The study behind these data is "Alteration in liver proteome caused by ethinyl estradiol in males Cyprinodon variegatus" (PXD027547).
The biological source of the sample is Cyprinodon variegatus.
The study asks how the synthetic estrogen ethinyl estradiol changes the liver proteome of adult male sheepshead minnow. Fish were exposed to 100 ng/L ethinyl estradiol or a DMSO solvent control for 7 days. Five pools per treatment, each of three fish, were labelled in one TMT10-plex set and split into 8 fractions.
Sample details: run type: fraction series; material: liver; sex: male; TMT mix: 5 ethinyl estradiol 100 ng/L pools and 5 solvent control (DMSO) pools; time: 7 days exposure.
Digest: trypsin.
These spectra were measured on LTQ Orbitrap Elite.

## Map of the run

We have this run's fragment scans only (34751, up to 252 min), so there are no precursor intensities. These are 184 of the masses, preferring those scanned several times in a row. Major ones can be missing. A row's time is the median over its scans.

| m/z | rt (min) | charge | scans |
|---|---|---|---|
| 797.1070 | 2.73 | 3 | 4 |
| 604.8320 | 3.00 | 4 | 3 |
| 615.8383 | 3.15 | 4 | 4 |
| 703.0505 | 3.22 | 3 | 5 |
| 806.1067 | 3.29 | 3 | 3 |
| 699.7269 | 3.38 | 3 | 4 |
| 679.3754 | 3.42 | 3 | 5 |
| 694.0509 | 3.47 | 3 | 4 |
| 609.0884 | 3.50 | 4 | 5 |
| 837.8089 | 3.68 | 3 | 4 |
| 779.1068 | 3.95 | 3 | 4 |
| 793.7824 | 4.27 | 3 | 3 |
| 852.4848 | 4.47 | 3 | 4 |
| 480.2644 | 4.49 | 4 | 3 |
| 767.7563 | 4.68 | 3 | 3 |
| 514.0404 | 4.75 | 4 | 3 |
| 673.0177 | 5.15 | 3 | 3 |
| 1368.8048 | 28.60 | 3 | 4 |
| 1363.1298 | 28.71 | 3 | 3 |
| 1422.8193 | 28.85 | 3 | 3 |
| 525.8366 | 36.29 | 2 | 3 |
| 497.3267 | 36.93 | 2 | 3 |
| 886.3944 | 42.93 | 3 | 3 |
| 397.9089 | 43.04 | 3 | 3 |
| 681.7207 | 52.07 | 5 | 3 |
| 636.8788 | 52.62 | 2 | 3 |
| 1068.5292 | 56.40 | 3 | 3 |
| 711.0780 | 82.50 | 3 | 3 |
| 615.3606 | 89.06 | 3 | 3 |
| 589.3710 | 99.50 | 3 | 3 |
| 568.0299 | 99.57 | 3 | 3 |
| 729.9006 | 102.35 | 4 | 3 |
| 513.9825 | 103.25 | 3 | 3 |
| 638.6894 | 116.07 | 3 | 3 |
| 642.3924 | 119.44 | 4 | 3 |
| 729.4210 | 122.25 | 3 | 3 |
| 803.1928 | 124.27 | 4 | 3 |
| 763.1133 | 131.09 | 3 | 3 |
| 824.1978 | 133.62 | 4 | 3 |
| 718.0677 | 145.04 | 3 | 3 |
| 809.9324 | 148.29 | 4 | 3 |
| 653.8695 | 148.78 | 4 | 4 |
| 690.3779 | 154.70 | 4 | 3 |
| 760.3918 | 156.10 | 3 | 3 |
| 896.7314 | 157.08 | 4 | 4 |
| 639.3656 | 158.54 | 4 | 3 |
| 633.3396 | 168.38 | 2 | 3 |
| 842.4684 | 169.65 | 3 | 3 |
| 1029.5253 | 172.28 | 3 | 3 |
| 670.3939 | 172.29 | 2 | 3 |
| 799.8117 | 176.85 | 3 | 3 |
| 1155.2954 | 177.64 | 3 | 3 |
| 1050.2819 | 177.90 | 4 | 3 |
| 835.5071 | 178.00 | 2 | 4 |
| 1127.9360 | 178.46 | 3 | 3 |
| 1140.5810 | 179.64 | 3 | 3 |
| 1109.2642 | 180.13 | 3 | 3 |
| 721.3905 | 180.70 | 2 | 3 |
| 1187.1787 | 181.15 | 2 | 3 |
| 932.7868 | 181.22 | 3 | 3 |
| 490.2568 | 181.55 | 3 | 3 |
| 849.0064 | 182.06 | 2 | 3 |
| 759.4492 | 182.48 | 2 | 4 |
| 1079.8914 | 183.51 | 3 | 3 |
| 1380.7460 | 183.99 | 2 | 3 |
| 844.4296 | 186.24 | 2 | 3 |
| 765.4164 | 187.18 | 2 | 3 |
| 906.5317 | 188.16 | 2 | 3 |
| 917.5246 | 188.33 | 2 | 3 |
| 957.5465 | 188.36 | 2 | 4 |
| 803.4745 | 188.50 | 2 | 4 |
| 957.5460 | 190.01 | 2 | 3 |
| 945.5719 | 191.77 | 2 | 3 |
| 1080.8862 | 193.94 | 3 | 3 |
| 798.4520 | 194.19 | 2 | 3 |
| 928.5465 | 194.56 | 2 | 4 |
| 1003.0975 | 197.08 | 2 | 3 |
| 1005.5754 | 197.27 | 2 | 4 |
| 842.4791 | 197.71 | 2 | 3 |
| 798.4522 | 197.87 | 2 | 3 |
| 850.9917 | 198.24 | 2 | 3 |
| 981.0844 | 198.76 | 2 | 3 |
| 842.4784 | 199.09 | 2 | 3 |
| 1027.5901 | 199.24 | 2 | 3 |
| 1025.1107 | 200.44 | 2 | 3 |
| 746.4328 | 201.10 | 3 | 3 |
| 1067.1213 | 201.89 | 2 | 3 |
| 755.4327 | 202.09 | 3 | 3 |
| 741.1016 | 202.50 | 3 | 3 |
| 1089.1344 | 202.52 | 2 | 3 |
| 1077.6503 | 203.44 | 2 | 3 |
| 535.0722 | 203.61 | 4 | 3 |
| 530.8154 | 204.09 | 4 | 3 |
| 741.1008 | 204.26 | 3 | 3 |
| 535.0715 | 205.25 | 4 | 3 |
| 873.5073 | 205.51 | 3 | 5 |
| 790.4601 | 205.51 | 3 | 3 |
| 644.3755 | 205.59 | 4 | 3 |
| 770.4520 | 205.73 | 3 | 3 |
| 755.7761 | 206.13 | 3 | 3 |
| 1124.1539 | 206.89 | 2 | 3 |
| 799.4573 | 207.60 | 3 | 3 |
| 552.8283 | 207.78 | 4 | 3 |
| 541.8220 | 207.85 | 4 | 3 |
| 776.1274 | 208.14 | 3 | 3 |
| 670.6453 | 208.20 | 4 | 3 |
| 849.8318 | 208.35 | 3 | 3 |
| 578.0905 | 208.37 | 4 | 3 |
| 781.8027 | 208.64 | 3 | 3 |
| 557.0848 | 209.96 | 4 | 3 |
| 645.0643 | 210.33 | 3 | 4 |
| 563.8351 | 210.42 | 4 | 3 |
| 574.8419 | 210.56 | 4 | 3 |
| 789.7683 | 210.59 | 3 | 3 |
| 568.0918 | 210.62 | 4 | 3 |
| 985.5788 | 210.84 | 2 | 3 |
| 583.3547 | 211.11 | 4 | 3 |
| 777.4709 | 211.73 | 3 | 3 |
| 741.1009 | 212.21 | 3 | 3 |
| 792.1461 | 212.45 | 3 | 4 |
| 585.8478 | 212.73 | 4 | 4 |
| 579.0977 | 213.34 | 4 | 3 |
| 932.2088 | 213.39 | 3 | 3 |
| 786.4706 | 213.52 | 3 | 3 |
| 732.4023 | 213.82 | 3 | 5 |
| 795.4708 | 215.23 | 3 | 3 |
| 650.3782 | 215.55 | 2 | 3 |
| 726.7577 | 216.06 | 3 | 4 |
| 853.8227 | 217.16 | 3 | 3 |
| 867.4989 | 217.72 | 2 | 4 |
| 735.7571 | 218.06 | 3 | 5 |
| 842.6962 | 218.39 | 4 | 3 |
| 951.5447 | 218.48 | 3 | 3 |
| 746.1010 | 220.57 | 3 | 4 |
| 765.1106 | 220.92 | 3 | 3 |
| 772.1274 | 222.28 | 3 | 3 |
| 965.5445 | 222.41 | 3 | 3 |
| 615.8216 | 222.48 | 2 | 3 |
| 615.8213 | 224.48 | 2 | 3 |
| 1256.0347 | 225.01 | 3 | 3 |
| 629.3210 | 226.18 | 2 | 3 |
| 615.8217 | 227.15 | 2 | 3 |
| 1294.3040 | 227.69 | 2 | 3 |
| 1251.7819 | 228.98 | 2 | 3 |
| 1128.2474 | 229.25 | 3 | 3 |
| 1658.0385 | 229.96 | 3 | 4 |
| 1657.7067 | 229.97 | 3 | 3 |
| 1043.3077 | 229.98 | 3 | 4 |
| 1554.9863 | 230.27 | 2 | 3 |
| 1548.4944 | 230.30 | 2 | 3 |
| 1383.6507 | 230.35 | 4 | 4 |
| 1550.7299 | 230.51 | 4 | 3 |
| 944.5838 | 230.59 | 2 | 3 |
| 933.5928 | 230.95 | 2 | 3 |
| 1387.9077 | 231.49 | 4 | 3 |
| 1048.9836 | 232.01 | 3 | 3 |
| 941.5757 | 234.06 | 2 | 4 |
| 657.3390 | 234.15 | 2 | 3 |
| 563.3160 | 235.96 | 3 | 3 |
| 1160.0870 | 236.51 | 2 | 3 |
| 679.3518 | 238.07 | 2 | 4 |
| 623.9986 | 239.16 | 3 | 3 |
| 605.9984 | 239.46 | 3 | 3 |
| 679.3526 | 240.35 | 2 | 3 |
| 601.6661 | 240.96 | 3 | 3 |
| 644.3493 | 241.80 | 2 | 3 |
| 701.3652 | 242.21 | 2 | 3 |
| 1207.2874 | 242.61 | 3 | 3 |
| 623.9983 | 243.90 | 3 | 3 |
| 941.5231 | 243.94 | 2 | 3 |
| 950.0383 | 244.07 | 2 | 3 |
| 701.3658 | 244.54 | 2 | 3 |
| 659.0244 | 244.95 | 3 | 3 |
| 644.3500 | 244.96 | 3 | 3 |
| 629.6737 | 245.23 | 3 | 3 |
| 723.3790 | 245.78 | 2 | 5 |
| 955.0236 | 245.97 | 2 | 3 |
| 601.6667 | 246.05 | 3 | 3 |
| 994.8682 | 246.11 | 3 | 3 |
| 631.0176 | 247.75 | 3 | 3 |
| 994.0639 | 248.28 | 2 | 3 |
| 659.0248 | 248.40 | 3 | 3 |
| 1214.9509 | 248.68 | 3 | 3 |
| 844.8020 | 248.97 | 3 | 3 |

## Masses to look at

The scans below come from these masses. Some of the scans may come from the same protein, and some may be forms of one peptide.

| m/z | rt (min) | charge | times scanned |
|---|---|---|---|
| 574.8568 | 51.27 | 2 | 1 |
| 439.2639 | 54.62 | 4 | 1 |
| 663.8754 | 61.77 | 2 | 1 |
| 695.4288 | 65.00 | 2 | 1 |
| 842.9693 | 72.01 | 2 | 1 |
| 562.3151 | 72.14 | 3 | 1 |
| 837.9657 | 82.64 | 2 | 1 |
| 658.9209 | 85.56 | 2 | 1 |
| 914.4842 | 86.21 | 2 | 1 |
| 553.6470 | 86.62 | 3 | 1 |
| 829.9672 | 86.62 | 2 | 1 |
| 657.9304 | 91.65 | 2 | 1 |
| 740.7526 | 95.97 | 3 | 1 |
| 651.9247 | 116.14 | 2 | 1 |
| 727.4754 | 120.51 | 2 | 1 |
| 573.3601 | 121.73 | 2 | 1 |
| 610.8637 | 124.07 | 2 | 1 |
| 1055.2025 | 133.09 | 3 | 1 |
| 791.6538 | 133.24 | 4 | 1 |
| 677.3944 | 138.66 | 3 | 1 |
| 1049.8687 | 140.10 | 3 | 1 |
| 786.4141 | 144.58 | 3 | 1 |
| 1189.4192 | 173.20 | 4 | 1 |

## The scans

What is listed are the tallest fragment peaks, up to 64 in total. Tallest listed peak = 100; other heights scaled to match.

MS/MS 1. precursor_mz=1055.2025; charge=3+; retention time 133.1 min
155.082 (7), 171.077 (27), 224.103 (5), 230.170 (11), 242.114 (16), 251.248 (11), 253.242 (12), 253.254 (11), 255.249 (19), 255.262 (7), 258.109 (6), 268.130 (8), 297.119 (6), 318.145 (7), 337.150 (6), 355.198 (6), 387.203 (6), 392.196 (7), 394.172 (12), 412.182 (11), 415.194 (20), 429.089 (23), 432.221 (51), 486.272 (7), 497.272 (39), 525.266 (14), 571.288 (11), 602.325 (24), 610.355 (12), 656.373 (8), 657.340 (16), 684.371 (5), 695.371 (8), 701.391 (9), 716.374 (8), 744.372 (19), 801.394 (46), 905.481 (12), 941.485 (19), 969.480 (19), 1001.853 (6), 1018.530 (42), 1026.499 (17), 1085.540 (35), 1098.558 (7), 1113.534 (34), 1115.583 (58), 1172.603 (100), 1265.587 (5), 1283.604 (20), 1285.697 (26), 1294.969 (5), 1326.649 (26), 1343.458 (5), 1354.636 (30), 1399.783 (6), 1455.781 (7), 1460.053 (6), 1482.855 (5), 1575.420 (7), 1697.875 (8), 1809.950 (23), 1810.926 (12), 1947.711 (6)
Proposed peptide: (tmt)-GPSGESGPAGSP(ox)GAP(ox)GPSGLLGPP(ox)GFVGLP(ox)GSR, probability 70%
Protein: Collagen, type I, alpha 2 (A0A3Q2FX51), if the peptide is right
Ions assigned: y4 = 432.221, y6 +GL = 602.325, y7 +V = 701.391, y9 +GF = 905.481, y10 +P(ox) = 1018.530, y11 +P = 1115.583, y12 +G = 1172.603, y13 +L = 1285.697, y15 +GL = 1455.781, y19 = 1809.950, b5 = 657.340, b6 +S = 744.372, b7 +G = 801.394, b9 +PA = 969.480, b10 +G = 1026.499, b11 +S = 1113.534, b13 +P(ox)G = 1283.604, b14 +A = 1354.636, y4-NH3 = 415.194, y7-NH3 = 684.371, y11-NH3 = 1098.558, b13-H2O = 1265.587, a6 = 716.374, a9 = 941.485, a11 = 1085.540, a14 = 1326.649, internal-GP = 155.082, internal-P(ox)G = 171.077, internal-PSG-H2O = 224.103, internal-PSG = 242.114, internal-GSP(ox) = 258.109, internal-P(ox)GP = 268.130, internal-P(ox)GF = 318.145, internal-PSGL = 355.198, internal-P(ox)GAP(ox)G = 412.182, internal-P(ox)GPSGL = 525.266, internal-PP(ox)GFVG = 571.288, intact tag = 230.170

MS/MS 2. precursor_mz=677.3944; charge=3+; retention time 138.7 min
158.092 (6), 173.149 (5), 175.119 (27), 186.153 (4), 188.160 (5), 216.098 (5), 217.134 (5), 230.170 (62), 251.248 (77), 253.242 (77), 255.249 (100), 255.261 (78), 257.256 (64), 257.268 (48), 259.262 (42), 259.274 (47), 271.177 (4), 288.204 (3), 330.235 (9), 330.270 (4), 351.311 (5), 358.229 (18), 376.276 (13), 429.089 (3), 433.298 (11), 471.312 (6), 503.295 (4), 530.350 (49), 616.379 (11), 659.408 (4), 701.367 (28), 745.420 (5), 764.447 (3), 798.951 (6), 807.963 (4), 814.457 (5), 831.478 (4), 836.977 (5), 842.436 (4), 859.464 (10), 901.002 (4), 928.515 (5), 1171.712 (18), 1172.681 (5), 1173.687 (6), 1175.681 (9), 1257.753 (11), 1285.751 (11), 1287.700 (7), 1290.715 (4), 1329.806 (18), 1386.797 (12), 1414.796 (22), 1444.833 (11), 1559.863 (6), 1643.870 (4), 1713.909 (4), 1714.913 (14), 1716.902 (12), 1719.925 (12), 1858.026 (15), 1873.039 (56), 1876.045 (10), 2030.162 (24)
Proposed peptide: (tmt)-QLDDLK(tmt)NELSQLR, probability 99%
Protein: Large ribosomal subunit protein uL29 (A0A3Q2D712)
Ions assigned: y1 +R = 175.119, y2 +L = 288.204, y4 +SQ = 503.295, y5 +L = 616.379, y6 +E = 745.420, y7 +N = 859.464, y9 +LK(tmt) = 1329.806, y10 +D = 1444.833, y11 +D = 1559.863, y12++ +L = 836.977, b1 +(tmt)-Q = 358.229, b2 +L = 471.312, b4 +DD = 701.367, b5 +L = 814.457, b6 +K(tmt) = 1171.712, b7 +N = 1285.751, b8 +E = 1414.796, b9++ +L = 764.447, b10++ +S = 807.963, y1-NH3 = 158.092, y2-NH3 = 271.177, y7-NH3 = 842.436, b10-H2O++ = 798.951, a1 = 330.235, a7 = 1257.753, a8 = 1386.797, prec = 2030.162, intact tag = 230.170

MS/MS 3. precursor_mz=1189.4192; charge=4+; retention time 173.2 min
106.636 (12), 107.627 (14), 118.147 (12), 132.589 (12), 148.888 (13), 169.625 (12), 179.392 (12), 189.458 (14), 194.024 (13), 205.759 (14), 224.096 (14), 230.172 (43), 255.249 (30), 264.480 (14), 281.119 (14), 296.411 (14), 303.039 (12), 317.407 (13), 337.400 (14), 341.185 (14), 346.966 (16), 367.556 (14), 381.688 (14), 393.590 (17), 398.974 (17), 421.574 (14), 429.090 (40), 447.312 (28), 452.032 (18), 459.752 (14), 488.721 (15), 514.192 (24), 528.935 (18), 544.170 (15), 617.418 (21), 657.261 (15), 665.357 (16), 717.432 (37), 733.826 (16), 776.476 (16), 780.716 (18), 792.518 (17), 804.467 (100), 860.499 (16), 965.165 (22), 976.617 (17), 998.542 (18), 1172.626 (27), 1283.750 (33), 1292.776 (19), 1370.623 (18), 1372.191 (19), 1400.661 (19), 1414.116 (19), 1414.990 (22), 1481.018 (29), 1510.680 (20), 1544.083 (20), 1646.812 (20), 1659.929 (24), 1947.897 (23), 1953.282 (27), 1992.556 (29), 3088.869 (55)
Proposed peptide: (tmt)-VTSSLSPDGVLTVEAPINK(tmt)PAIEYSETTIPINVENAVAK(tmt), probability 60%
Protein: Heat shock protein beta-1 (A0A3Q2E645), if the peptide is right
Ions assigned: y2 +AK(tmt) = 447.312, y4 +AV = 617.418, y6 +EN = 860.499, y10 = 1283.750, b5 = 717.432, b6 +S = 804.467, b10 = 1172.626, b8-H2O = 998.542, intact tag = 230.172

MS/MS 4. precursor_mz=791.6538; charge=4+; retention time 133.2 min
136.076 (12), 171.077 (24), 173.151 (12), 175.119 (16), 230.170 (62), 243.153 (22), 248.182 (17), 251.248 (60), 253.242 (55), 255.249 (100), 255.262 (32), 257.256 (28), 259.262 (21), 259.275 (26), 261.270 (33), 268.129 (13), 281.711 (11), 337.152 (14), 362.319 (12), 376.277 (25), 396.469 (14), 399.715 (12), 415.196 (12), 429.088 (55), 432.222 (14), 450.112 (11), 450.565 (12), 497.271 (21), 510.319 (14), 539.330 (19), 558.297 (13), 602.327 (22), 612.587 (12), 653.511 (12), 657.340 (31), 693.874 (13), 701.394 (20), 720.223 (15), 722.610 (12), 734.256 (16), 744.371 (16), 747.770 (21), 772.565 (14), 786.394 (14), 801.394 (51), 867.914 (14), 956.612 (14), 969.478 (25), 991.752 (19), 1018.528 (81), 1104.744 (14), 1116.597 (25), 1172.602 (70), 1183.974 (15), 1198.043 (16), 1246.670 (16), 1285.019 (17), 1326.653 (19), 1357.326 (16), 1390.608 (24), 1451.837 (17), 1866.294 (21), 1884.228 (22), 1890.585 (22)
Proposed peptide: (tmt)-GPSGESGPAGSP(ox)GAP(ox)GPSGLLGPP(ox)GFVGLP(ox)GSR, probability 30%
Protein: Collagen, type I, alpha 2 (A0A3Q2FX51), if the peptide is right
Ions assigned: y1 +R = 175.119, y4 +P(ox)GS = 432.222, y6 +GL = 602.327, y7 +V = 701.394, y10 +P(ox)GF = 1018.528, y11++ +P = 558.297, y12 +G = 1172.602, b5 = 657.340, b6 +S = 744.371, b7 +G = 801.394, b9 +PA = 969.478, y4-NH3 = 415.196, internal-P(ox)GP = 268.129, intact tag = 230.170

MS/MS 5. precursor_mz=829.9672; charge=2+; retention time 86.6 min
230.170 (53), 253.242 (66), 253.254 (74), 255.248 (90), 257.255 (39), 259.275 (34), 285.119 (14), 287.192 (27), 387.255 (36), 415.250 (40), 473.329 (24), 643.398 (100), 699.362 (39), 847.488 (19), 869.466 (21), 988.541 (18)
Proposed peptide: (tmt)-GQP(ox)GNIGFP(ox)GPK(tmt), probability 70%
Protein: Collagen, type I, alpha 2 (A0A3Q2FX51), if the peptide is right
Ions assigned: y2 +PK(tmt) = 473.329, y4 +P(ox)G = 643.398, y6 +GF = 847.488, b1 +(tmt)-G = 287.192, b2 +Q = 415.250, b5 +P(ox)GN = 699.362, b7 +IG = 869.466, a2 = 387.255, internal-P(ox)GN = 285.119, intact tag = 230.170

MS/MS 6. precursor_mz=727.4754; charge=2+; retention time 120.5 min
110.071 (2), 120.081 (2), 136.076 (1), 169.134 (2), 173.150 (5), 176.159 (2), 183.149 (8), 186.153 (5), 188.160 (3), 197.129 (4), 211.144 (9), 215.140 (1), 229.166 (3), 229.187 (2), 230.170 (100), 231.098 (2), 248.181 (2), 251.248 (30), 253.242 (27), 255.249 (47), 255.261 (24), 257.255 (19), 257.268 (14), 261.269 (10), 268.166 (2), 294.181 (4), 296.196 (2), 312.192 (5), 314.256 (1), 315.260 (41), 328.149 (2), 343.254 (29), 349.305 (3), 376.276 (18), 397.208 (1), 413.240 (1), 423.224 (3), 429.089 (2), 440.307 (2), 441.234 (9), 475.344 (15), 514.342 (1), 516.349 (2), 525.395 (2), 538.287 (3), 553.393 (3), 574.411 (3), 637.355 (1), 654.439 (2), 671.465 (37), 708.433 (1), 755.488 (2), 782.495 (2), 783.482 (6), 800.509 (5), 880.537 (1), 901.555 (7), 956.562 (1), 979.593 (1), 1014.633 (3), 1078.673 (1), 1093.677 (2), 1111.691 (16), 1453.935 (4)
Proposed peptide: (tmt)-IPLTEPVVK(tmt), probability 99%
Protein: Regulator of chromosome condensation 1 (A0A3Q2EF78)
Ions assigned: y1 +K(tmt) = 376.276, y2 +V = 475.344, y3 +V = 574.411, y4 +P = 671.465, y5 +E = 800.509, y6 +T = 901.555, y7 +L = 1014.633, y8 +P = 1111.691, b1 +(tmt)-I = 343.254, b2 +P = 440.307, b3 +L = 553.393, b4 +T = 654.439, b5 +E = 783.482, b6 +P = 880.537, b8 +VV = 1078.673, y5-H2O = 782.495, y8-H2O = 1093.677, a1 = 315.260, a3 = 525.395, a5 = 755.488, prec = 1453.935, internal-PLT-H2O = 294.181, internal-PVV = 296.196, internal-PLT = 312.192, internal-TEP = 328.149, internal-PLTE = 441.234, internal-PLTEP = 538.287, internal-PLTEPV = 637.355, intact tag = 230.170

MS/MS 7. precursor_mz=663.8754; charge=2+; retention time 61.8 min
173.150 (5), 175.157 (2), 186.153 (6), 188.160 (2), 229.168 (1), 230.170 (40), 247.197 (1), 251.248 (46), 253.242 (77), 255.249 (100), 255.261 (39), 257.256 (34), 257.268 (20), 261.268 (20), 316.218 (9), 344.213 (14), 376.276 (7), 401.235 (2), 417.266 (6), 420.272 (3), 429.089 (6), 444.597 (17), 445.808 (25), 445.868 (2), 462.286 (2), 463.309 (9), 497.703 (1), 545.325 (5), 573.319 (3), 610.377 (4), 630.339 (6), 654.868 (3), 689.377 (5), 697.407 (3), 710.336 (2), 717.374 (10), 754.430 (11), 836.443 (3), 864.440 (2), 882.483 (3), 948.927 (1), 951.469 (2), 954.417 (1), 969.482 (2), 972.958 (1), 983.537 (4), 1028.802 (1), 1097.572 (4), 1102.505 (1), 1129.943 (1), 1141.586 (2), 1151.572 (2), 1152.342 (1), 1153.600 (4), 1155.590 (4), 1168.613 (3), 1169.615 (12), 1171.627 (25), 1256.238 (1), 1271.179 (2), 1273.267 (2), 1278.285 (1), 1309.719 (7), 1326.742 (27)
Proposed peptide: (tmt)-SAGNASFSK(tmt), probability 90%
Protein: Sap30-like (A0A3Q2DF09)
Ions assigned: y1 +K(tmt) = 376.276, y2 +S = 463.309, y3 +F = 610.377, y4 +S = 697.407, y6 +NA = 882.483, b5 = 630.339, b6 +S = 717.374, b7 +F = 864.440, b8 +S = 951.469, a3 = 417.266, a6 = 689.377, a7 = 836.443, prec-H2O++ = 654.868, prec = 1326.742, intact tag = 230.170

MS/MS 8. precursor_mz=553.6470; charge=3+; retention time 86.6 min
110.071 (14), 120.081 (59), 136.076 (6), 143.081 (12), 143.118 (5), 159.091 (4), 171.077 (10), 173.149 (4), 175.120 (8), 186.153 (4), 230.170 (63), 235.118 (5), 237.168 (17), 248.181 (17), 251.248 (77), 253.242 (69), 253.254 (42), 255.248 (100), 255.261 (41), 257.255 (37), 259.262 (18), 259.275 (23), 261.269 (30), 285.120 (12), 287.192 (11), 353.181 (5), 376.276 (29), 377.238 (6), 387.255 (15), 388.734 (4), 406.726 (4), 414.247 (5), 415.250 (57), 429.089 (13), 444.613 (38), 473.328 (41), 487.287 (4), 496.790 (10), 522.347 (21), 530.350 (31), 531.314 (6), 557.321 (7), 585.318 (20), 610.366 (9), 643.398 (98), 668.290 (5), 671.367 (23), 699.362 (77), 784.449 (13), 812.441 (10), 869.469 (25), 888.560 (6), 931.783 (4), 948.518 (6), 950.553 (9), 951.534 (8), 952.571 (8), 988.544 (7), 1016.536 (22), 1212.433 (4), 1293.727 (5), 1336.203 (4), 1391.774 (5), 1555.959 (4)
Proposed peptide: (tmt)-GQP(ox)GNIGFP(ox)GPK(tmt), probability 75%
Protein: Collagen, type I, alpha 2 (A0A3Q2FX51), if the peptide is right
Ions assigned: y1 +K(tmt) = 376.276, y2 +P = 473.328, y2++ = 237.168, y3 +G = 530.350, y4 +P(ox) = 643.398, b1 +(tmt)-G = 287.192, b2 +Q = 415.250, b4 +P(ox)G = 585.318, b5 +N = 699.362, b6 +I = 812.441, b7 +G = 869.469, b8 +F = 1016.536, a2 = 387.255, a4 = 557.321, a5 = 671.367, a6 = 784.449, a8 = 988.544, internal-P(ox)GN = 285.120, immonium F = 120.081, intact tag = 230.170

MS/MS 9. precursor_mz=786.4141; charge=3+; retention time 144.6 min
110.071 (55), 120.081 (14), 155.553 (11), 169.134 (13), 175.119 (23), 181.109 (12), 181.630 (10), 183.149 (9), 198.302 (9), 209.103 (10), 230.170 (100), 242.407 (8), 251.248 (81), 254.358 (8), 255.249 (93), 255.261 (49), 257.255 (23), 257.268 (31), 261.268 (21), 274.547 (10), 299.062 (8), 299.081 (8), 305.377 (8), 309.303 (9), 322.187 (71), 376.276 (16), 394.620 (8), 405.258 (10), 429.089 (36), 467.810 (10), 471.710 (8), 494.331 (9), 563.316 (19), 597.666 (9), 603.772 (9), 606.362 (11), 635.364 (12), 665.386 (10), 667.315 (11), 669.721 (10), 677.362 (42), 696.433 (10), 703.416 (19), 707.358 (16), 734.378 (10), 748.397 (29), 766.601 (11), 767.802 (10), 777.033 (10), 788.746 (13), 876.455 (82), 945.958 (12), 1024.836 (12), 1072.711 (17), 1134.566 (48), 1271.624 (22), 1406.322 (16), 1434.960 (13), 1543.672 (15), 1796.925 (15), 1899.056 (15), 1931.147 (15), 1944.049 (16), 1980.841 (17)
Proposed peptide: (tmt)-WFNAQPIHAELSPVTDFR, probability 98%
Protein: U2 small nuclear RNA auxiliary factor 1 (U2AF1, A0A3Q2GKQ4)
Ions assigned: y1 +R = 175.119, y2 +F = 322.187, y6 = 734.378, y10 = 1134.566, y11 +H = 1271.624, b2 +(tmt)-WF = 563.316, b3 +N = 677.362, b4 +A = 748.397, b5 +Q = 876.455, immonium H = 110.071, immonium F = 120.081, intact tag = 230.170

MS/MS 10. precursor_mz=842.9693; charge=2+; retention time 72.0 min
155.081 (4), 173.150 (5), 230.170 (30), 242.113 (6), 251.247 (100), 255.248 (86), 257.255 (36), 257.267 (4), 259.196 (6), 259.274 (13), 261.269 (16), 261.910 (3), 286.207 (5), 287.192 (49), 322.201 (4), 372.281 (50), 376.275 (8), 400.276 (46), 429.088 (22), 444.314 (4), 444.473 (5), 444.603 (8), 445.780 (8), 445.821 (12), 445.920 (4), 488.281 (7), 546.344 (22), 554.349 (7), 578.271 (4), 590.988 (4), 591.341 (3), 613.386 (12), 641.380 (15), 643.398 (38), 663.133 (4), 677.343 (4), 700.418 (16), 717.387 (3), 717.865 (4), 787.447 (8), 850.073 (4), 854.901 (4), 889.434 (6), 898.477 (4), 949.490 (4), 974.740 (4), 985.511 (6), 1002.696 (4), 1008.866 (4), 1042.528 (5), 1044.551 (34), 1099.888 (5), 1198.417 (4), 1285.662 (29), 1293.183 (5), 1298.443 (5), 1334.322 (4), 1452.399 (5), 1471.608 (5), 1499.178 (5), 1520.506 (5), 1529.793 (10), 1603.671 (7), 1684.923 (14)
Proposed peptide: (tmt)-GLPGSP(ox)GSSGPP(ox)GK(tmt), probability 70%
Protein: Collagen, type I, alpha 2 (A0A3Q2FX51), if the peptide is right
Ions assigned: y1 +K(tmt) = 376.275, y3 +P(ox)G = 546.344, y4 +P = 643.398, y5 +G = 700.418, y6 +S = 787.447, y9 +P(ox)GS = 1044.551, y12 +PGS = 1285.662, b1 +(tmt)-G = 287.192, b2 +L = 400.276, b4 +PG = 554.349, b5 +S = 641.380, b8 +P(ox)GS = 898.477, b9 +S = 985.511, b10 +G = 1042.528, a1 = 259.196, a2 = 372.281, a5 = 613.386, prec = 1684.923, internal-PGS = 242.113, intact tag = 230.170

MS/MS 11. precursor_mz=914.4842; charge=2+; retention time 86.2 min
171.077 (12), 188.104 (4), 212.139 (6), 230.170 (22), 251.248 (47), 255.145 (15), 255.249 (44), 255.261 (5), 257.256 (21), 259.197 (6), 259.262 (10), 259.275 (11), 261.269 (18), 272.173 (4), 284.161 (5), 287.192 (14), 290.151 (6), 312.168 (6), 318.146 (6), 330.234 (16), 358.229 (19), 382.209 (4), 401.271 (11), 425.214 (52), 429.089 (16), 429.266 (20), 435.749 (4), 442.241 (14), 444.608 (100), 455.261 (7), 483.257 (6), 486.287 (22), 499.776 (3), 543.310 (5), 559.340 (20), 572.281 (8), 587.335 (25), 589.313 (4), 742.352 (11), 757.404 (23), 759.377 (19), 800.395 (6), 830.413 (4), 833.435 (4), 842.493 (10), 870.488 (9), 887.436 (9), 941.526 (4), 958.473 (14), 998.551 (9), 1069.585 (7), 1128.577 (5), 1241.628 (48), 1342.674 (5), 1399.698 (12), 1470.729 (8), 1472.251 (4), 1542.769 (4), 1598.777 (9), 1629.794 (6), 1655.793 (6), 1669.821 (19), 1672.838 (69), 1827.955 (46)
Proposed peptide: (tmt)-GAAGTP(ox)GIAGAP(ox)GFP(ox)GPR, probability 75%
Protein: Collagen, type I, alpha 2 (A0A3Q2FX51), if the peptide is right
Ions assigned: y2 +PR = 272.173, y4 +P(ox)G = 442.241, y5 +F = 589.313, y7 +P(ox)G = 759.377, y8 +A = 830.413, y9 +G = 887.436, y10 +A = 958.473, y12 +GI = 1128.577, y13 +P(ox) = 1241.628, y14 +T = 1342.674, y15 +G = 1399.698, y16 +A = 1470.729, b1 +(tmt)-G = 287.192, b2 +A = 358.229, b3 +A = 429.266, b4 +G = 486.287, b5 +T = 587.335, b7 +P(ox)G = 757.404, b8 +I = 870.488, b9 +A = 941.526, b10 +G = 998.551, b11 +A = 1069.585, y2-NH3 = 255.145, y3-NH3 = 312.168, y4-NH3 = 425.214, y5-NH3 = 572.281, y7-NH3 = 742.352, a1 = 259.197, a2 = 330.234, a3 = 401.271, a5 = 559.340, a8 = 842.493, prec = 1827.955, internal-P(ox)G = 171.077, internal-P(ox)GI = 284.161, internal-P(ox)GF = 318.146, internal-P(ox)GIAGA = 483.257, intact tag = 230.170

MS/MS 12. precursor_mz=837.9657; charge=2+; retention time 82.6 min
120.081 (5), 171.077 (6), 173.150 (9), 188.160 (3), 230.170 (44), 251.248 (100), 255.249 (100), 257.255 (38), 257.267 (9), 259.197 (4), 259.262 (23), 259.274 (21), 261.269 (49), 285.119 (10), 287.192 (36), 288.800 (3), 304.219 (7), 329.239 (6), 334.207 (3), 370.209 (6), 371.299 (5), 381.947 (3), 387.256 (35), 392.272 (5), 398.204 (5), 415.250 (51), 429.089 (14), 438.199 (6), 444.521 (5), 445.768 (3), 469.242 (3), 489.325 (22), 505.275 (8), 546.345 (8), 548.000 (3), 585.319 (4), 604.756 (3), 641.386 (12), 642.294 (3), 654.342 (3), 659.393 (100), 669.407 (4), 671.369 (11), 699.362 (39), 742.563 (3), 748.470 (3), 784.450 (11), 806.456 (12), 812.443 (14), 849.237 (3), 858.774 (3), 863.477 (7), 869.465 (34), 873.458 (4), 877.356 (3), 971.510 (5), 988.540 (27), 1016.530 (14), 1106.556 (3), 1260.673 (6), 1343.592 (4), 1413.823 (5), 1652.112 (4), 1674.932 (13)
Proposed peptide: (tmt)-GQP(ox)GNIGFP(ox)GP(ox)K(tmt), probability 75%
Protein: Collagen, type I, alpha 2 (A0A3Q2FX51), if the peptide is right
Ions assigned: y2 +P(ox)K(tmt) = 489.325, y3 +G = 546.345, y4 +P(ox) = 659.393, y5 +F = 806.456, y6 +G = 863.477, y10 = 1260.673, b1 +(tmt)-G = 287.192, b2 +Q = 415.250, b4 +P(ox)G = 585.319, b5 +N = 699.362, b6 +I = 812.443, b7 +G = 869.465, b8 +F = 1016.530, a1 = 259.197, a2 = 387.256, a5 = 671.369, a6 = 784.450, a8 = 988.540, internal-P(ox)GN = 285.119, internal-P(ox)GNI = 398.204, immonium F = 120.081, intact tag = 230.170

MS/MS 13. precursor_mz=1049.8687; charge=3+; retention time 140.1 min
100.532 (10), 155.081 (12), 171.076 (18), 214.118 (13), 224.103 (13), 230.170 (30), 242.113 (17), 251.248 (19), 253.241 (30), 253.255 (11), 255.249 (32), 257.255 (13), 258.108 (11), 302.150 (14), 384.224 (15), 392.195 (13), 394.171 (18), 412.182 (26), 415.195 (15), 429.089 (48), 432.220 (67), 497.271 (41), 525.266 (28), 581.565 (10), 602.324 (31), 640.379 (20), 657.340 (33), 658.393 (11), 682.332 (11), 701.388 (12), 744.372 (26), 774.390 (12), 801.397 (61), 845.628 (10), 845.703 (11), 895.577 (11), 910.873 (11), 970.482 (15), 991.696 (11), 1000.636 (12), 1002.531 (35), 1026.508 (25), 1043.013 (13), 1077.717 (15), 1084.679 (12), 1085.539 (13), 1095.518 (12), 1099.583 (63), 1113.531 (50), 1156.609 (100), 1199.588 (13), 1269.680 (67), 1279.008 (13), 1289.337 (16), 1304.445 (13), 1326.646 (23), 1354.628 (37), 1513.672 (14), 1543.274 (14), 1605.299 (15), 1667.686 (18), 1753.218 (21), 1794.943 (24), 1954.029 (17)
Proposed peptide: (tmt)-GPSGESGPAGSP(ox)GAP(ox)GPSGLLGPPGFVGLP(ox)GSR, probability 35%
Protein: Collagen, type I, alpha 2 (A0A3Q2FX51), if the peptide is right
Ions assigned: y4 = 432.220, y6 +GL = 602.324, y7 +V = 701.388, y10 +PGF = 1002.531, y11 +P = 1099.583, y12 +G = 1156.609, y13 +L = 1269.680, b5 = 657.340, b6 +S = 744.372, b7 +G = 801.397, b10 +PAG = 1026.508, b11 +S = 1113.531, b14 +P(ox)GA = 1354.628, y3-NH3 = 302.150, y4-NH3 = 415.195, b11-H2O = 1095.518, a11 = 1085.539, a14 = 1326.646, internal-GP = 155.081, internal-P(ox)G = 171.076, internal-PSG-H2O = 224.103, internal-PSG = 242.113, internal-GSP(ox) = 258.108, internal-P(ox)GAP(ox)G = 412.182, internal-P(ox)GPSGL = 525.266, intact tag = 230.170

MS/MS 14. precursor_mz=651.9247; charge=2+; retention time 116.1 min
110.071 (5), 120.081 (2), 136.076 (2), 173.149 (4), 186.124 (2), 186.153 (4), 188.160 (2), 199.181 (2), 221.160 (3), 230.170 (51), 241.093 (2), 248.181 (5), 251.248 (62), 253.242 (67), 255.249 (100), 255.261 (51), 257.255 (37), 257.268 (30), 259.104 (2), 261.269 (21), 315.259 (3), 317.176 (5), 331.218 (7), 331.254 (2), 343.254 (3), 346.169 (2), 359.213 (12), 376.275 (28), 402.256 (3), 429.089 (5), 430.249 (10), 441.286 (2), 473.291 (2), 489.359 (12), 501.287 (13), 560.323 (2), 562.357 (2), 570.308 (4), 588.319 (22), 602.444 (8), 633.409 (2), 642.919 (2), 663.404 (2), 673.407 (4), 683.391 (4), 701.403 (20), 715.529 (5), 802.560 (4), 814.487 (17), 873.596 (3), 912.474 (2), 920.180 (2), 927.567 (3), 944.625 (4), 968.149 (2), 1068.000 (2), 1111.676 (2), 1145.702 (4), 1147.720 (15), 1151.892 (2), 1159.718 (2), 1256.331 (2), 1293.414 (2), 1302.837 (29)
Proposed peptide: (tmt)-EAASLLLK(tmt), probability 99%
Protein: Serine palmitoyltransferase 1 (A0A3Q2FWG6)
Ions assigned: y1 +K(tmt) = 376.275, y2 +L = 489.359, y3 +L = 602.444, y4 +L = 715.529, y5 +S = 802.560, y6 +A = 873.596, y7 +A = 944.625, b1 +(tmt)-E = 359.213, b2 +A = 430.249, b3 +A = 501.287, b4 +S = 588.319, b5 +L = 701.403, b6 +L = 814.487, b7 +L = 927.567, b4-H2O = 570.308, b5-H2O = 683.391, a1 = 331.218, a2 = 402.256, a3 = 473.291, a4 = 560.323, a5 = 673.407, prec-H2O++ = 642.919, prec = 1302.837, intact tag = 230.170

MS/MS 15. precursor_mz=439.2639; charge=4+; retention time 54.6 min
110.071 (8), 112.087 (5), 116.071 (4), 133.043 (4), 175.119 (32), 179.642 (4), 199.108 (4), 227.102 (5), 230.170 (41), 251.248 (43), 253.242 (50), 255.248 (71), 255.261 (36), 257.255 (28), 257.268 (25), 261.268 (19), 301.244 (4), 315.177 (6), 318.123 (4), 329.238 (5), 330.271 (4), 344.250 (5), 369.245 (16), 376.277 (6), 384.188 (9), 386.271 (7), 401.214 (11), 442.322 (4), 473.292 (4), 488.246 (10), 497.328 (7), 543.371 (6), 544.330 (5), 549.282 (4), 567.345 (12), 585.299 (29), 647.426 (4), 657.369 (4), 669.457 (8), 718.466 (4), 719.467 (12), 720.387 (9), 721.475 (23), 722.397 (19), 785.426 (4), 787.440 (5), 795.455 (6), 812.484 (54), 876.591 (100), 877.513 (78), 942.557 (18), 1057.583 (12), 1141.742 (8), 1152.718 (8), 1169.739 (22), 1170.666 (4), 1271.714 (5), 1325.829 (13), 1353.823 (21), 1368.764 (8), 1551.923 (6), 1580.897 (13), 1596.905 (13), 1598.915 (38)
Proposed peptide: (tmt)-RPTLDK(tmt)PSPER, probability 99%
Protein: Hydroxysteroid (17-beta) dehydrogenase 12b (A0A3Q2CDU9)
Ions assigned: y1 +R = 175.119, y3 +PE = 401.214, y4 +S = 488.246, y5 +P = 585.299, y6 +K(tmt) = 942.557, y7 +D = 1057.583, y8 +L = 1170.666, y9 +T = 1271.714, y10 +P = 1368.764, b1 +(tmt)-R = 386.271, b5 = 812.484, b6 +K(tmt) = 1169.739, b8 +PS = 1353.823, y3-NH3 = 384.188, b3-NH3 = 567.345, b5-NH3 = 795.455, b6-NH3 = 1152.718, a6 = 1141.742, a8 = 1325.829, prec++ = 877.513, immonium R-NH3 = 112.087, intact tag = 230.170

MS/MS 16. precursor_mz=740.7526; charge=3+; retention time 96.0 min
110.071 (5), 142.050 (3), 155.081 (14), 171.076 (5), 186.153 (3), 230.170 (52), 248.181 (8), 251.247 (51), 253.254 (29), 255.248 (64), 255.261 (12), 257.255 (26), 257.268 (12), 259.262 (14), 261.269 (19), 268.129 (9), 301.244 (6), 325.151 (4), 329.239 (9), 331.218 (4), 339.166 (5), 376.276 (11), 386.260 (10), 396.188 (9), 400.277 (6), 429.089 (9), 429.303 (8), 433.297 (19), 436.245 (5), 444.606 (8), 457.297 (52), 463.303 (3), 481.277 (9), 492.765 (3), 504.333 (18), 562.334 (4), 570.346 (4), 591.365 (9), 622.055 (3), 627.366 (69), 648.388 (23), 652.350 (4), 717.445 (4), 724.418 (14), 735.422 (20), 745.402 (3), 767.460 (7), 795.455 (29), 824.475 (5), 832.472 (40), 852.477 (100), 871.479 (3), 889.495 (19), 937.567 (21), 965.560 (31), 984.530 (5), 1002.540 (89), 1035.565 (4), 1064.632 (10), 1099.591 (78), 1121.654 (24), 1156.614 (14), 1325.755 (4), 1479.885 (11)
Proposed peptide: (tmt)-VGAP(ox)GPAGIVGPP(ox)GPSGSAGK(tmt), probability 75%
Protein: Collagen, type I, alpha 2 (A0A3Q2FX51), if the peptide is right
Ions assigned: y1 +K(tmt) = 376.276, y2 +G = 433.297, y3 +A = 504.333, y4 +S = 591.365, y5 +G = 648.388, y6 +S = 735.422, y7 +P = 832.472, y8 +G = 889.495, y9 +P(ox) = 1002.540, y10 +P = 1099.591, y11 +G = 1156.614, b1 +(tmt)-V = 329.239, b2 +G = 386.260, b3 +A = 457.297, b4 +P(ox) = 570.346, b5 +G = 627.366, b6 +P = 724.418, b7 +A = 795.455, b8 +G = 852.477, b9 +I = 965.560, b10 +V = 1064.632, b11 +G = 1121.654, y8-H2O = 871.479, y8-H2O++ = 436.245, y9-H2O = 984.530, y9-H2O++ = 492.765, a1 = 301.244, a3 = 429.303, a7 = 767.460, a9 = 937.567, internal-GP = 155.081, internal-P(ox)G = 171.076, internal-P(ox)GP = 268.129, internal-GPP(ox)G = 325.151, internal-AP(ox)GP = 339.166, internal-P(ox)GPAG = 396.188, intact tag = 230.170

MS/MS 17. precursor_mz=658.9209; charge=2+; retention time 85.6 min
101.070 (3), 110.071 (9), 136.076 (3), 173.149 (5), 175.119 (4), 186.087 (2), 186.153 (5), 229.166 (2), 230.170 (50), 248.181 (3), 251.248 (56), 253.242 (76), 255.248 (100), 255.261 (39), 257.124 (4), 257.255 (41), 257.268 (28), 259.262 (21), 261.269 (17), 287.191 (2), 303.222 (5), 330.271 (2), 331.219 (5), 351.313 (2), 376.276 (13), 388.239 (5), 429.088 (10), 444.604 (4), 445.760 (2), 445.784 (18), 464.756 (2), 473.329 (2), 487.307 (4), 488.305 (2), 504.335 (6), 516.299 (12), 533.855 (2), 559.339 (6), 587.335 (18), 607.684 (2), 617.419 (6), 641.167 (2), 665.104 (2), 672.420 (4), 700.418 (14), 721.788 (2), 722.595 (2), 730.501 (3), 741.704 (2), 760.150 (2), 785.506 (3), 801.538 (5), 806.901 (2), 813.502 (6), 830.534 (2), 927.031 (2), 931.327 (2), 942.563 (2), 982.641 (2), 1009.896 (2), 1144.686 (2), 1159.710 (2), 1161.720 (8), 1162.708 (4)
Proposed peptide: (tmt)-TGQALLQK(tmt), probability 99%
Protein: Zgc:152951 (A0A3Q2CS78)
Ions assigned: y1 +K(tmt) = 376.276, y2 +Q = 504.335, y3 +L = 617.419, y4 +L = 730.501, y5 +A = 801.538, b1 +(tmt)-T = 331.219, b2 +G = 388.239, b3 +Q = 516.299, b4 +A = 587.335, b5 +L = 700.418, b6 +L = 813.502, y2-NH3 = 487.307, a1 = 303.222, a3 = 488.305, a4 = 559.339, a5 = 672.420, a6 = 785.506, immonium Q = 101.070, intact tag = 230.170

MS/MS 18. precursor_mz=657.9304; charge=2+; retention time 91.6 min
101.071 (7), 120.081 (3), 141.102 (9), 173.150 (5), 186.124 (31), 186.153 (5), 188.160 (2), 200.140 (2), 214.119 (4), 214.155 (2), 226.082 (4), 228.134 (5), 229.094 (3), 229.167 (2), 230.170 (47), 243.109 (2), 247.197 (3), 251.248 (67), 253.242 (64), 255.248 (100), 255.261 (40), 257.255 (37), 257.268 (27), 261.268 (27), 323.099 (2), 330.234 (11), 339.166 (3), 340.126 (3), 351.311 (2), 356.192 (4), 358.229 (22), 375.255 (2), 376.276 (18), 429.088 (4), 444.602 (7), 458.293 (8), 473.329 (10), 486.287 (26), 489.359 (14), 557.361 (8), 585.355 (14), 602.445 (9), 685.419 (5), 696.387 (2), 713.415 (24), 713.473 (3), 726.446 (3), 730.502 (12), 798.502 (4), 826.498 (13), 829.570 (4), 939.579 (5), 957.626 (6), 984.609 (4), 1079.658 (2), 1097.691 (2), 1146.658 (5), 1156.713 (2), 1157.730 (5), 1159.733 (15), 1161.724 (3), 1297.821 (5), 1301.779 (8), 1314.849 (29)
Proposed peptide: (tmt)-QQVQLLK(tmt), probability 99%
Protein: Aminoacyl tRNA synthetase complex interacting multifunctional protein 1a (A0A3Q2FDV9)
Ions assigned: y1 +K(tmt) = 376.276, y2 +L = 489.359, y3 +L = 602.445, y4 +Q = 730.502, y5 +V = 829.570, y6 +Q = 957.626, b1 +(tmt)-Q = 358.229, b2 +Q = 486.287, b3 +V = 585.355, b4 +Q = 713.415, b5 +L = 826.498, b6 +L = 939.579, y4-NH3 = 713.473, b4-NH3 = 696.387, a1 = 330.234, a2 = 458.293, a3 = 557.361, a4 = 685.419, a5 = 798.502, prec = 1314.849, internal-QVQ = 356.192, immonium Q = 101.071, intact tag = 230.170

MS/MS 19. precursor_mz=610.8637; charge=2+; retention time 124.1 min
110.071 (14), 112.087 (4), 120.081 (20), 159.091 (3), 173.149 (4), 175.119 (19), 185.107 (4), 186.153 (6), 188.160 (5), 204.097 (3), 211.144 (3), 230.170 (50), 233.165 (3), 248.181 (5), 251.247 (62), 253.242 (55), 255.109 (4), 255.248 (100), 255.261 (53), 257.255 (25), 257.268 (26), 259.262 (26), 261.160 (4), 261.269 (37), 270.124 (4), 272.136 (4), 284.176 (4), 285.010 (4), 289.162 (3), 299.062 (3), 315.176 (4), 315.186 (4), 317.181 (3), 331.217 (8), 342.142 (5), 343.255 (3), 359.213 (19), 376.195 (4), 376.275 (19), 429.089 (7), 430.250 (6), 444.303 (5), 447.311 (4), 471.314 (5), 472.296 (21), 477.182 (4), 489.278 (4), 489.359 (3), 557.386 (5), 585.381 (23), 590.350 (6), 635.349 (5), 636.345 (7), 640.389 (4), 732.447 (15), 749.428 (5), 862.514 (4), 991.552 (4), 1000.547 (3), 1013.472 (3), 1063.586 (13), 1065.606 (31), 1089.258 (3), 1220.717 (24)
Proposed peptide: (tmt)-ELIFLSNR, probability 99%
Protein: Small ribosomal subunit protein mS29 (A0A3Q2DIZ8)
Ions assigned: y1 +R = 175.119, y2 +N = 289.162, y3 +S = 376.195, y4 +L = 489.278, y5 +F = 636.345, y6 +I = 749.428, y7 +L = 862.514, b1 +(tmt)-E = 359.213, b2 +L = 472.296, b3 +I = 585.381, b4 +F = 732.447, y2-NH3 = 272.136, a1 = 331.217, a2 = 444.303, a3 = 557.386, prec = 1220.717, immonium R-NH3 = 112.087, immonium F = 120.081, intact tag = 230.170

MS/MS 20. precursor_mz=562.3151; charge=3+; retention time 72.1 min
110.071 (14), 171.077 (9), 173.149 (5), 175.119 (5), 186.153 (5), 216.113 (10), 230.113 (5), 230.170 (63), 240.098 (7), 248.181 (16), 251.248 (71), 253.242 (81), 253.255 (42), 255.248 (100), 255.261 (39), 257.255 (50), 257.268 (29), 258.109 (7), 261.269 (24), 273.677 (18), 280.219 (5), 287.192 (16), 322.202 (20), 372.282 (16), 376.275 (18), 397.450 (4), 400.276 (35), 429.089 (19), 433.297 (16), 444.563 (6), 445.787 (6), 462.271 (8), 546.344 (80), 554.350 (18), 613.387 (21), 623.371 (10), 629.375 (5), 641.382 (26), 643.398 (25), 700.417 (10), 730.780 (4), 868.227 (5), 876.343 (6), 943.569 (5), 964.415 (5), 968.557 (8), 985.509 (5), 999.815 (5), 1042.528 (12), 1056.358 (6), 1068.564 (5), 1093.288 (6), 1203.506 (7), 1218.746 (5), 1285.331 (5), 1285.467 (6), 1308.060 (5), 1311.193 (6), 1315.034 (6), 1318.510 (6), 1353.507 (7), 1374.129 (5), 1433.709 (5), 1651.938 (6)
Proposed peptide: (tmt)-GLPGSP(ox)GSSGPP(ox)GK(tmt), probability 70%
Protein: Collagen, type I, alpha 2 (A0A3Q2FX51), if the peptide is right
Ions assigned: y1 +K(tmt) = 376.275, y2 +G = 433.297, y3 +P(ox) = 546.344, y3++ = 273.677, y4 +P = 643.398, y4++ = 322.202, y5 +G = 700.417, b1 +(tmt)-G = 287.192, b2 +L = 400.276, b4 +PG = 554.350, b5 +S = 641.382, b9 = 985.509, b10 +G = 1042.528, b5-H2O = 623.371, a2 = 372.282, a5 = 613.387, internal-GSP(ox)-H2O = 240.098, internal-GSP(ox) = 258.109, intact tag = 230.170

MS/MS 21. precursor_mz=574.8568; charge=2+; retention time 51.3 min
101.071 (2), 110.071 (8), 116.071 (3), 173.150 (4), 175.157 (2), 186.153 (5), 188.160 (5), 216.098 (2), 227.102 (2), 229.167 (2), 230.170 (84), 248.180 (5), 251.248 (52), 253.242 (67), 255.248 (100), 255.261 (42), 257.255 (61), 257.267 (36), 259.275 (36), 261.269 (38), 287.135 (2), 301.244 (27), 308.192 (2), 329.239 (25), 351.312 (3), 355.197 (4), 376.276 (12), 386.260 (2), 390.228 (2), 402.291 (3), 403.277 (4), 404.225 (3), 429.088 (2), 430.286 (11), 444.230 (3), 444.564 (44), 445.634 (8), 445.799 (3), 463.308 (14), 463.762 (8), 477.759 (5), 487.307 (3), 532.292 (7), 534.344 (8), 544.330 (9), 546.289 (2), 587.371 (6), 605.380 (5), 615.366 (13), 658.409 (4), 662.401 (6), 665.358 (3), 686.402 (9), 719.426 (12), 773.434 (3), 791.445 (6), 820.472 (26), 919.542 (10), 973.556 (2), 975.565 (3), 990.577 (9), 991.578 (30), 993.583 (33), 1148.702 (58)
Proposed peptide: (tmt)-VTGGAASK(tmt), probability 99%
Protein: Large ribosomal subunit protein uL29 (A0A3Q2D712)
Ions assigned: y1 +K(tmt) = 376.276, y2 +S = 463.308, y3 +A = 534.344, y4 +A = 605.380, y5 +G = 662.401, y6 +G = 719.426, y7 +T = 820.472, b1 +(tmt)-V = 329.239, b2 +T = 430.286, b3 +G = 487.307, b4 +G = 544.330, b5 +A = 615.366, b6 +A = 686.402, b7 +S = 773.434, y4-H2O = 587.371, a1 = 301.244, a2 = 402.291, a6 = 658.409, prec = 1148.702, intact tag = 230.170

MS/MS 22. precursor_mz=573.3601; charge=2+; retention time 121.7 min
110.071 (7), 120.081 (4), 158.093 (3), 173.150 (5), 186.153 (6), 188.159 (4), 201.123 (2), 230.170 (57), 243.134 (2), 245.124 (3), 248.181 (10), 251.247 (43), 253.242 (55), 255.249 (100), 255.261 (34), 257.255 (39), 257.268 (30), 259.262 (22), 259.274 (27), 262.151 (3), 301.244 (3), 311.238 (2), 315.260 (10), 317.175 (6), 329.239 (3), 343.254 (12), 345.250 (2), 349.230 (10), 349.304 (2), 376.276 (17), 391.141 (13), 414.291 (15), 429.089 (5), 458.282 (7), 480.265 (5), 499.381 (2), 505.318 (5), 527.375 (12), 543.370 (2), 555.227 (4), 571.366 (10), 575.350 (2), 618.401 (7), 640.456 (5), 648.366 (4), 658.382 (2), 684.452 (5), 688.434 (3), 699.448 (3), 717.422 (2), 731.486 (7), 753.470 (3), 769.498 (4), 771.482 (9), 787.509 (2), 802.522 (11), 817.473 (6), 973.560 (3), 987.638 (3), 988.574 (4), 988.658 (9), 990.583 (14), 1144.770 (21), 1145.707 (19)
Proposed peptide: (tmt)-VELLSLSR, probability 90%
Protein: Zgc:152951 (A0A3Q2CS78)
Ions assigned: y2 +SR = 262.151, y5 +LSL = 575.350, y6 +L = 688.434, y7 +E = 817.473, b1 +(tmt)-V = 329.239, b2 +E = 458.282, b3 +L = 571.366, b4 +L = 684.452, b5 +S = 771.482, y1-NH3 = 158.093, y2-NH3 = 245.124, b5-H2O = 753.470, a1 = 301.244, a3 = 543.370, prec = 1145.707, intact tag = 230.170

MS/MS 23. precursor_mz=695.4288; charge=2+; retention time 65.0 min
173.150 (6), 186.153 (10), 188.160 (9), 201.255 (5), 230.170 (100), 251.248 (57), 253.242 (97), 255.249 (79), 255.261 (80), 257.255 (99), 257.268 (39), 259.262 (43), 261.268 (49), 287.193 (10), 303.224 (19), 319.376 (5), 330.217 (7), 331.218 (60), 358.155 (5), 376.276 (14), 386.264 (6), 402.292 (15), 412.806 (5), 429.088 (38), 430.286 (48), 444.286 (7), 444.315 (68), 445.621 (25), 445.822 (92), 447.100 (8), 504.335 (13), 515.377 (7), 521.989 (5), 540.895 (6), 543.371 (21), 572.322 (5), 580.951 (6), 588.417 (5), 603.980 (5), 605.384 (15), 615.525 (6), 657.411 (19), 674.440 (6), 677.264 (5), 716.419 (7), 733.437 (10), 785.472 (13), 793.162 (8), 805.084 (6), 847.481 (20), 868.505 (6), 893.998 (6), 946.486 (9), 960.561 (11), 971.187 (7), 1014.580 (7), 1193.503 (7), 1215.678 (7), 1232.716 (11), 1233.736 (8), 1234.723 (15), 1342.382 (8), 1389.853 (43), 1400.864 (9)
Proposed peptide: (tmt)-TVINQTQK(tmt), probability 99%
Protein: Large ribosomal subunit protein uL29 (A0A3Q2D712)
Ions assigned: y1 +K(tmt) = 376.276, y2 +Q = 504.335, y3 +T = 605.384, y4 +Q = 733.437, y5 +N = 847.481, y6 +I = 960.561, b1 +(tmt)-T = 331.218, b2 +V = 430.286, b3 +I = 543.371, b4 +N = 657.411, b5 +Q = 785.472, b7 +TQ = 1014.580, y4-NH3 = 716.419, b6-H2O = 868.505, a1 = 303.224, a2 = 402.292, a3 = 515.377, prec = 1389.853, intact tag = 230.170

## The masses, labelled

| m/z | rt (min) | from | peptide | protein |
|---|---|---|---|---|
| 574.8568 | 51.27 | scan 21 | (tmt)-VTGGAASK(tmt) | Large ribosomal subunit protein uL29 (A0A3Q2D712) |
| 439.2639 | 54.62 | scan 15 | (tmt)-RPTLDK(tmt)PSPER | Hydroxysteroid (17-beta) dehydrogenase 12b (A0A3Q2CDU9) |
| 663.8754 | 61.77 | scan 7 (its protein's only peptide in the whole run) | (tmt)-SAGNASFSK(tmt) | Sap30-like (A0A3Q2DF09) (rests on one peptide) |
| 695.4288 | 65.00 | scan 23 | (tmt)-TVINQTQK(tmt) | Large ribosomal subunit protein uL29 (A0A3Q2D712) |
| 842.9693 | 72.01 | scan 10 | (tmt)-GLPGSP(ox)GSSGPP(ox)GK(tmt) (uncertain) | Collagen, type I, alpha 2 (A0A3Q2FX51), if the peptide is right |
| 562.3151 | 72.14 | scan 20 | (tmt)-GLPGSP(ox)GSSGPP(ox)GK(tmt) (uncertain) | Collagen, type I, alpha 2 (A0A3Q2FX51), if the peptide is right |
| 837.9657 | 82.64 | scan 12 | (tmt)-GQP(ox)GNIGFP(ox)GP(ox)K(tmt) (uncertain) | Collagen, type I, alpha 2 (A0A3Q2FX51), if the peptide is right |
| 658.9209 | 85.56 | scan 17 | (tmt)-TGQALLQK(tmt) | Zgc:152951 (A0A3Q2CS78) |
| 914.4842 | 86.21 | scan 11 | (tmt)-GAAGTP(ox)GIAGAP(ox)GFP(ox)GPR (uncertain) | Collagen, type I, alpha 2 (A0A3Q2FX51), if the peptide is right |
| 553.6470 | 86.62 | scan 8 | (tmt)-GQP(ox)GNIGFP(ox)GPK(tmt) (uncertain) | Collagen, type I, alpha 2 (A0A3Q2FX51), if the peptide is right |
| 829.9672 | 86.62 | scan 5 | (tmt)-GQP(ox)GNIGFP(ox)GPK(tmt) (uncertain) | Collagen, type I, alpha 2 (A0A3Q2FX51), if the peptide is right |
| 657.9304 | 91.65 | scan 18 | (tmt)-QQVQLLK(tmt) | Aminoacyl tRNA synthetase complex interacting multifunctional protein 1a (A0A3Q2FDV9) |
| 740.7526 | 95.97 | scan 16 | (tmt)-VGAP(ox)GPAGIVGPP(ox)GPSGSAGK(tmt) (uncertain) | Collagen, type I, alpha 2 (A0A3Q2FX51), if the peptide is right |
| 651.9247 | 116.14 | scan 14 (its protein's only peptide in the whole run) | (tmt)-EAASLLLK(tmt) | Serine palmitoyltransferase 1 (A0A3Q2FWG6) (rests on one peptide) |
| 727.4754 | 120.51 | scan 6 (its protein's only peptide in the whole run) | (tmt)-IPLTEPVVK(tmt) | Regulator of chromosome condensation 1 (A0A3Q2EF78) (rests on one peptide) |
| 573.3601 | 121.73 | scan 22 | (tmt)-VELLSLSR | Zgc:152951 (A0A3Q2CS78) |
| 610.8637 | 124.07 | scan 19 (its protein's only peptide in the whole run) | (tmt)-ELIFLSNR | Small ribosomal subunit protein mS29 (A0A3Q2DIZ8) (rests on one peptide) |
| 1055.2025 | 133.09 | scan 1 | (tmt)-GPSGESGPAGSP(ox)GAP(ox)GPSGLLGPP(ox)GFVGLP(ox)GSR (uncertain) | Collagen, type I, alpha 2 (A0A3Q2FX51), if the peptide is right |
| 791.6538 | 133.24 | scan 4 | (tmt)-GPSGESGPAGSP(ox)GAP(ox)GPSGLLGPP(ox)GFVGLP(ox)GSR (only a guess) | Collagen, type I, alpha 2 (A0A3Q2FX51), if the peptide is right |
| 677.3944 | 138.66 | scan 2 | (tmt)-QLDDLK(tmt)NELSQLR | Large ribosomal subunit protein uL29 (A0A3Q2D712) |
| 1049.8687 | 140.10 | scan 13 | (tmt)-GPSGESGPAGSP(ox)GAP(ox)GPSGLLGPPGFVGLP(ox)GSR (only a guess) | Collagen, type I, alpha 2 (A0A3Q2FX51), if the peptide is right |
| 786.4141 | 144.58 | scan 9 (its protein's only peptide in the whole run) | (tmt)-WFNAQPIHAELSPVTDFR | U2AF1 (rests on one peptide) |
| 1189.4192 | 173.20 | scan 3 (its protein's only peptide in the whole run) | (tmt)-VTSSLSPDGVLTVEAPINK(tmt)PAIEYSETTIPINVENAVAK(tmt) (uncertain) | Heat shock protein beta-1 (A0A3Q2E645), if the peptide is right (rests on one peptide) |

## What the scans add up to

- Scans 2, 21 and 23: 3 peptides of Large ribosomal subunit protein uL29 (A0A3Q2D712). These scans cover residues 22-34, 38-45 and 61-68 of its 125 residues.
- Scans 17 and 22: 2 peptides of Zgc:152951 (A0A3Q2CS78). These scans cover residues 178-185 and 286-293 of its 492 residues.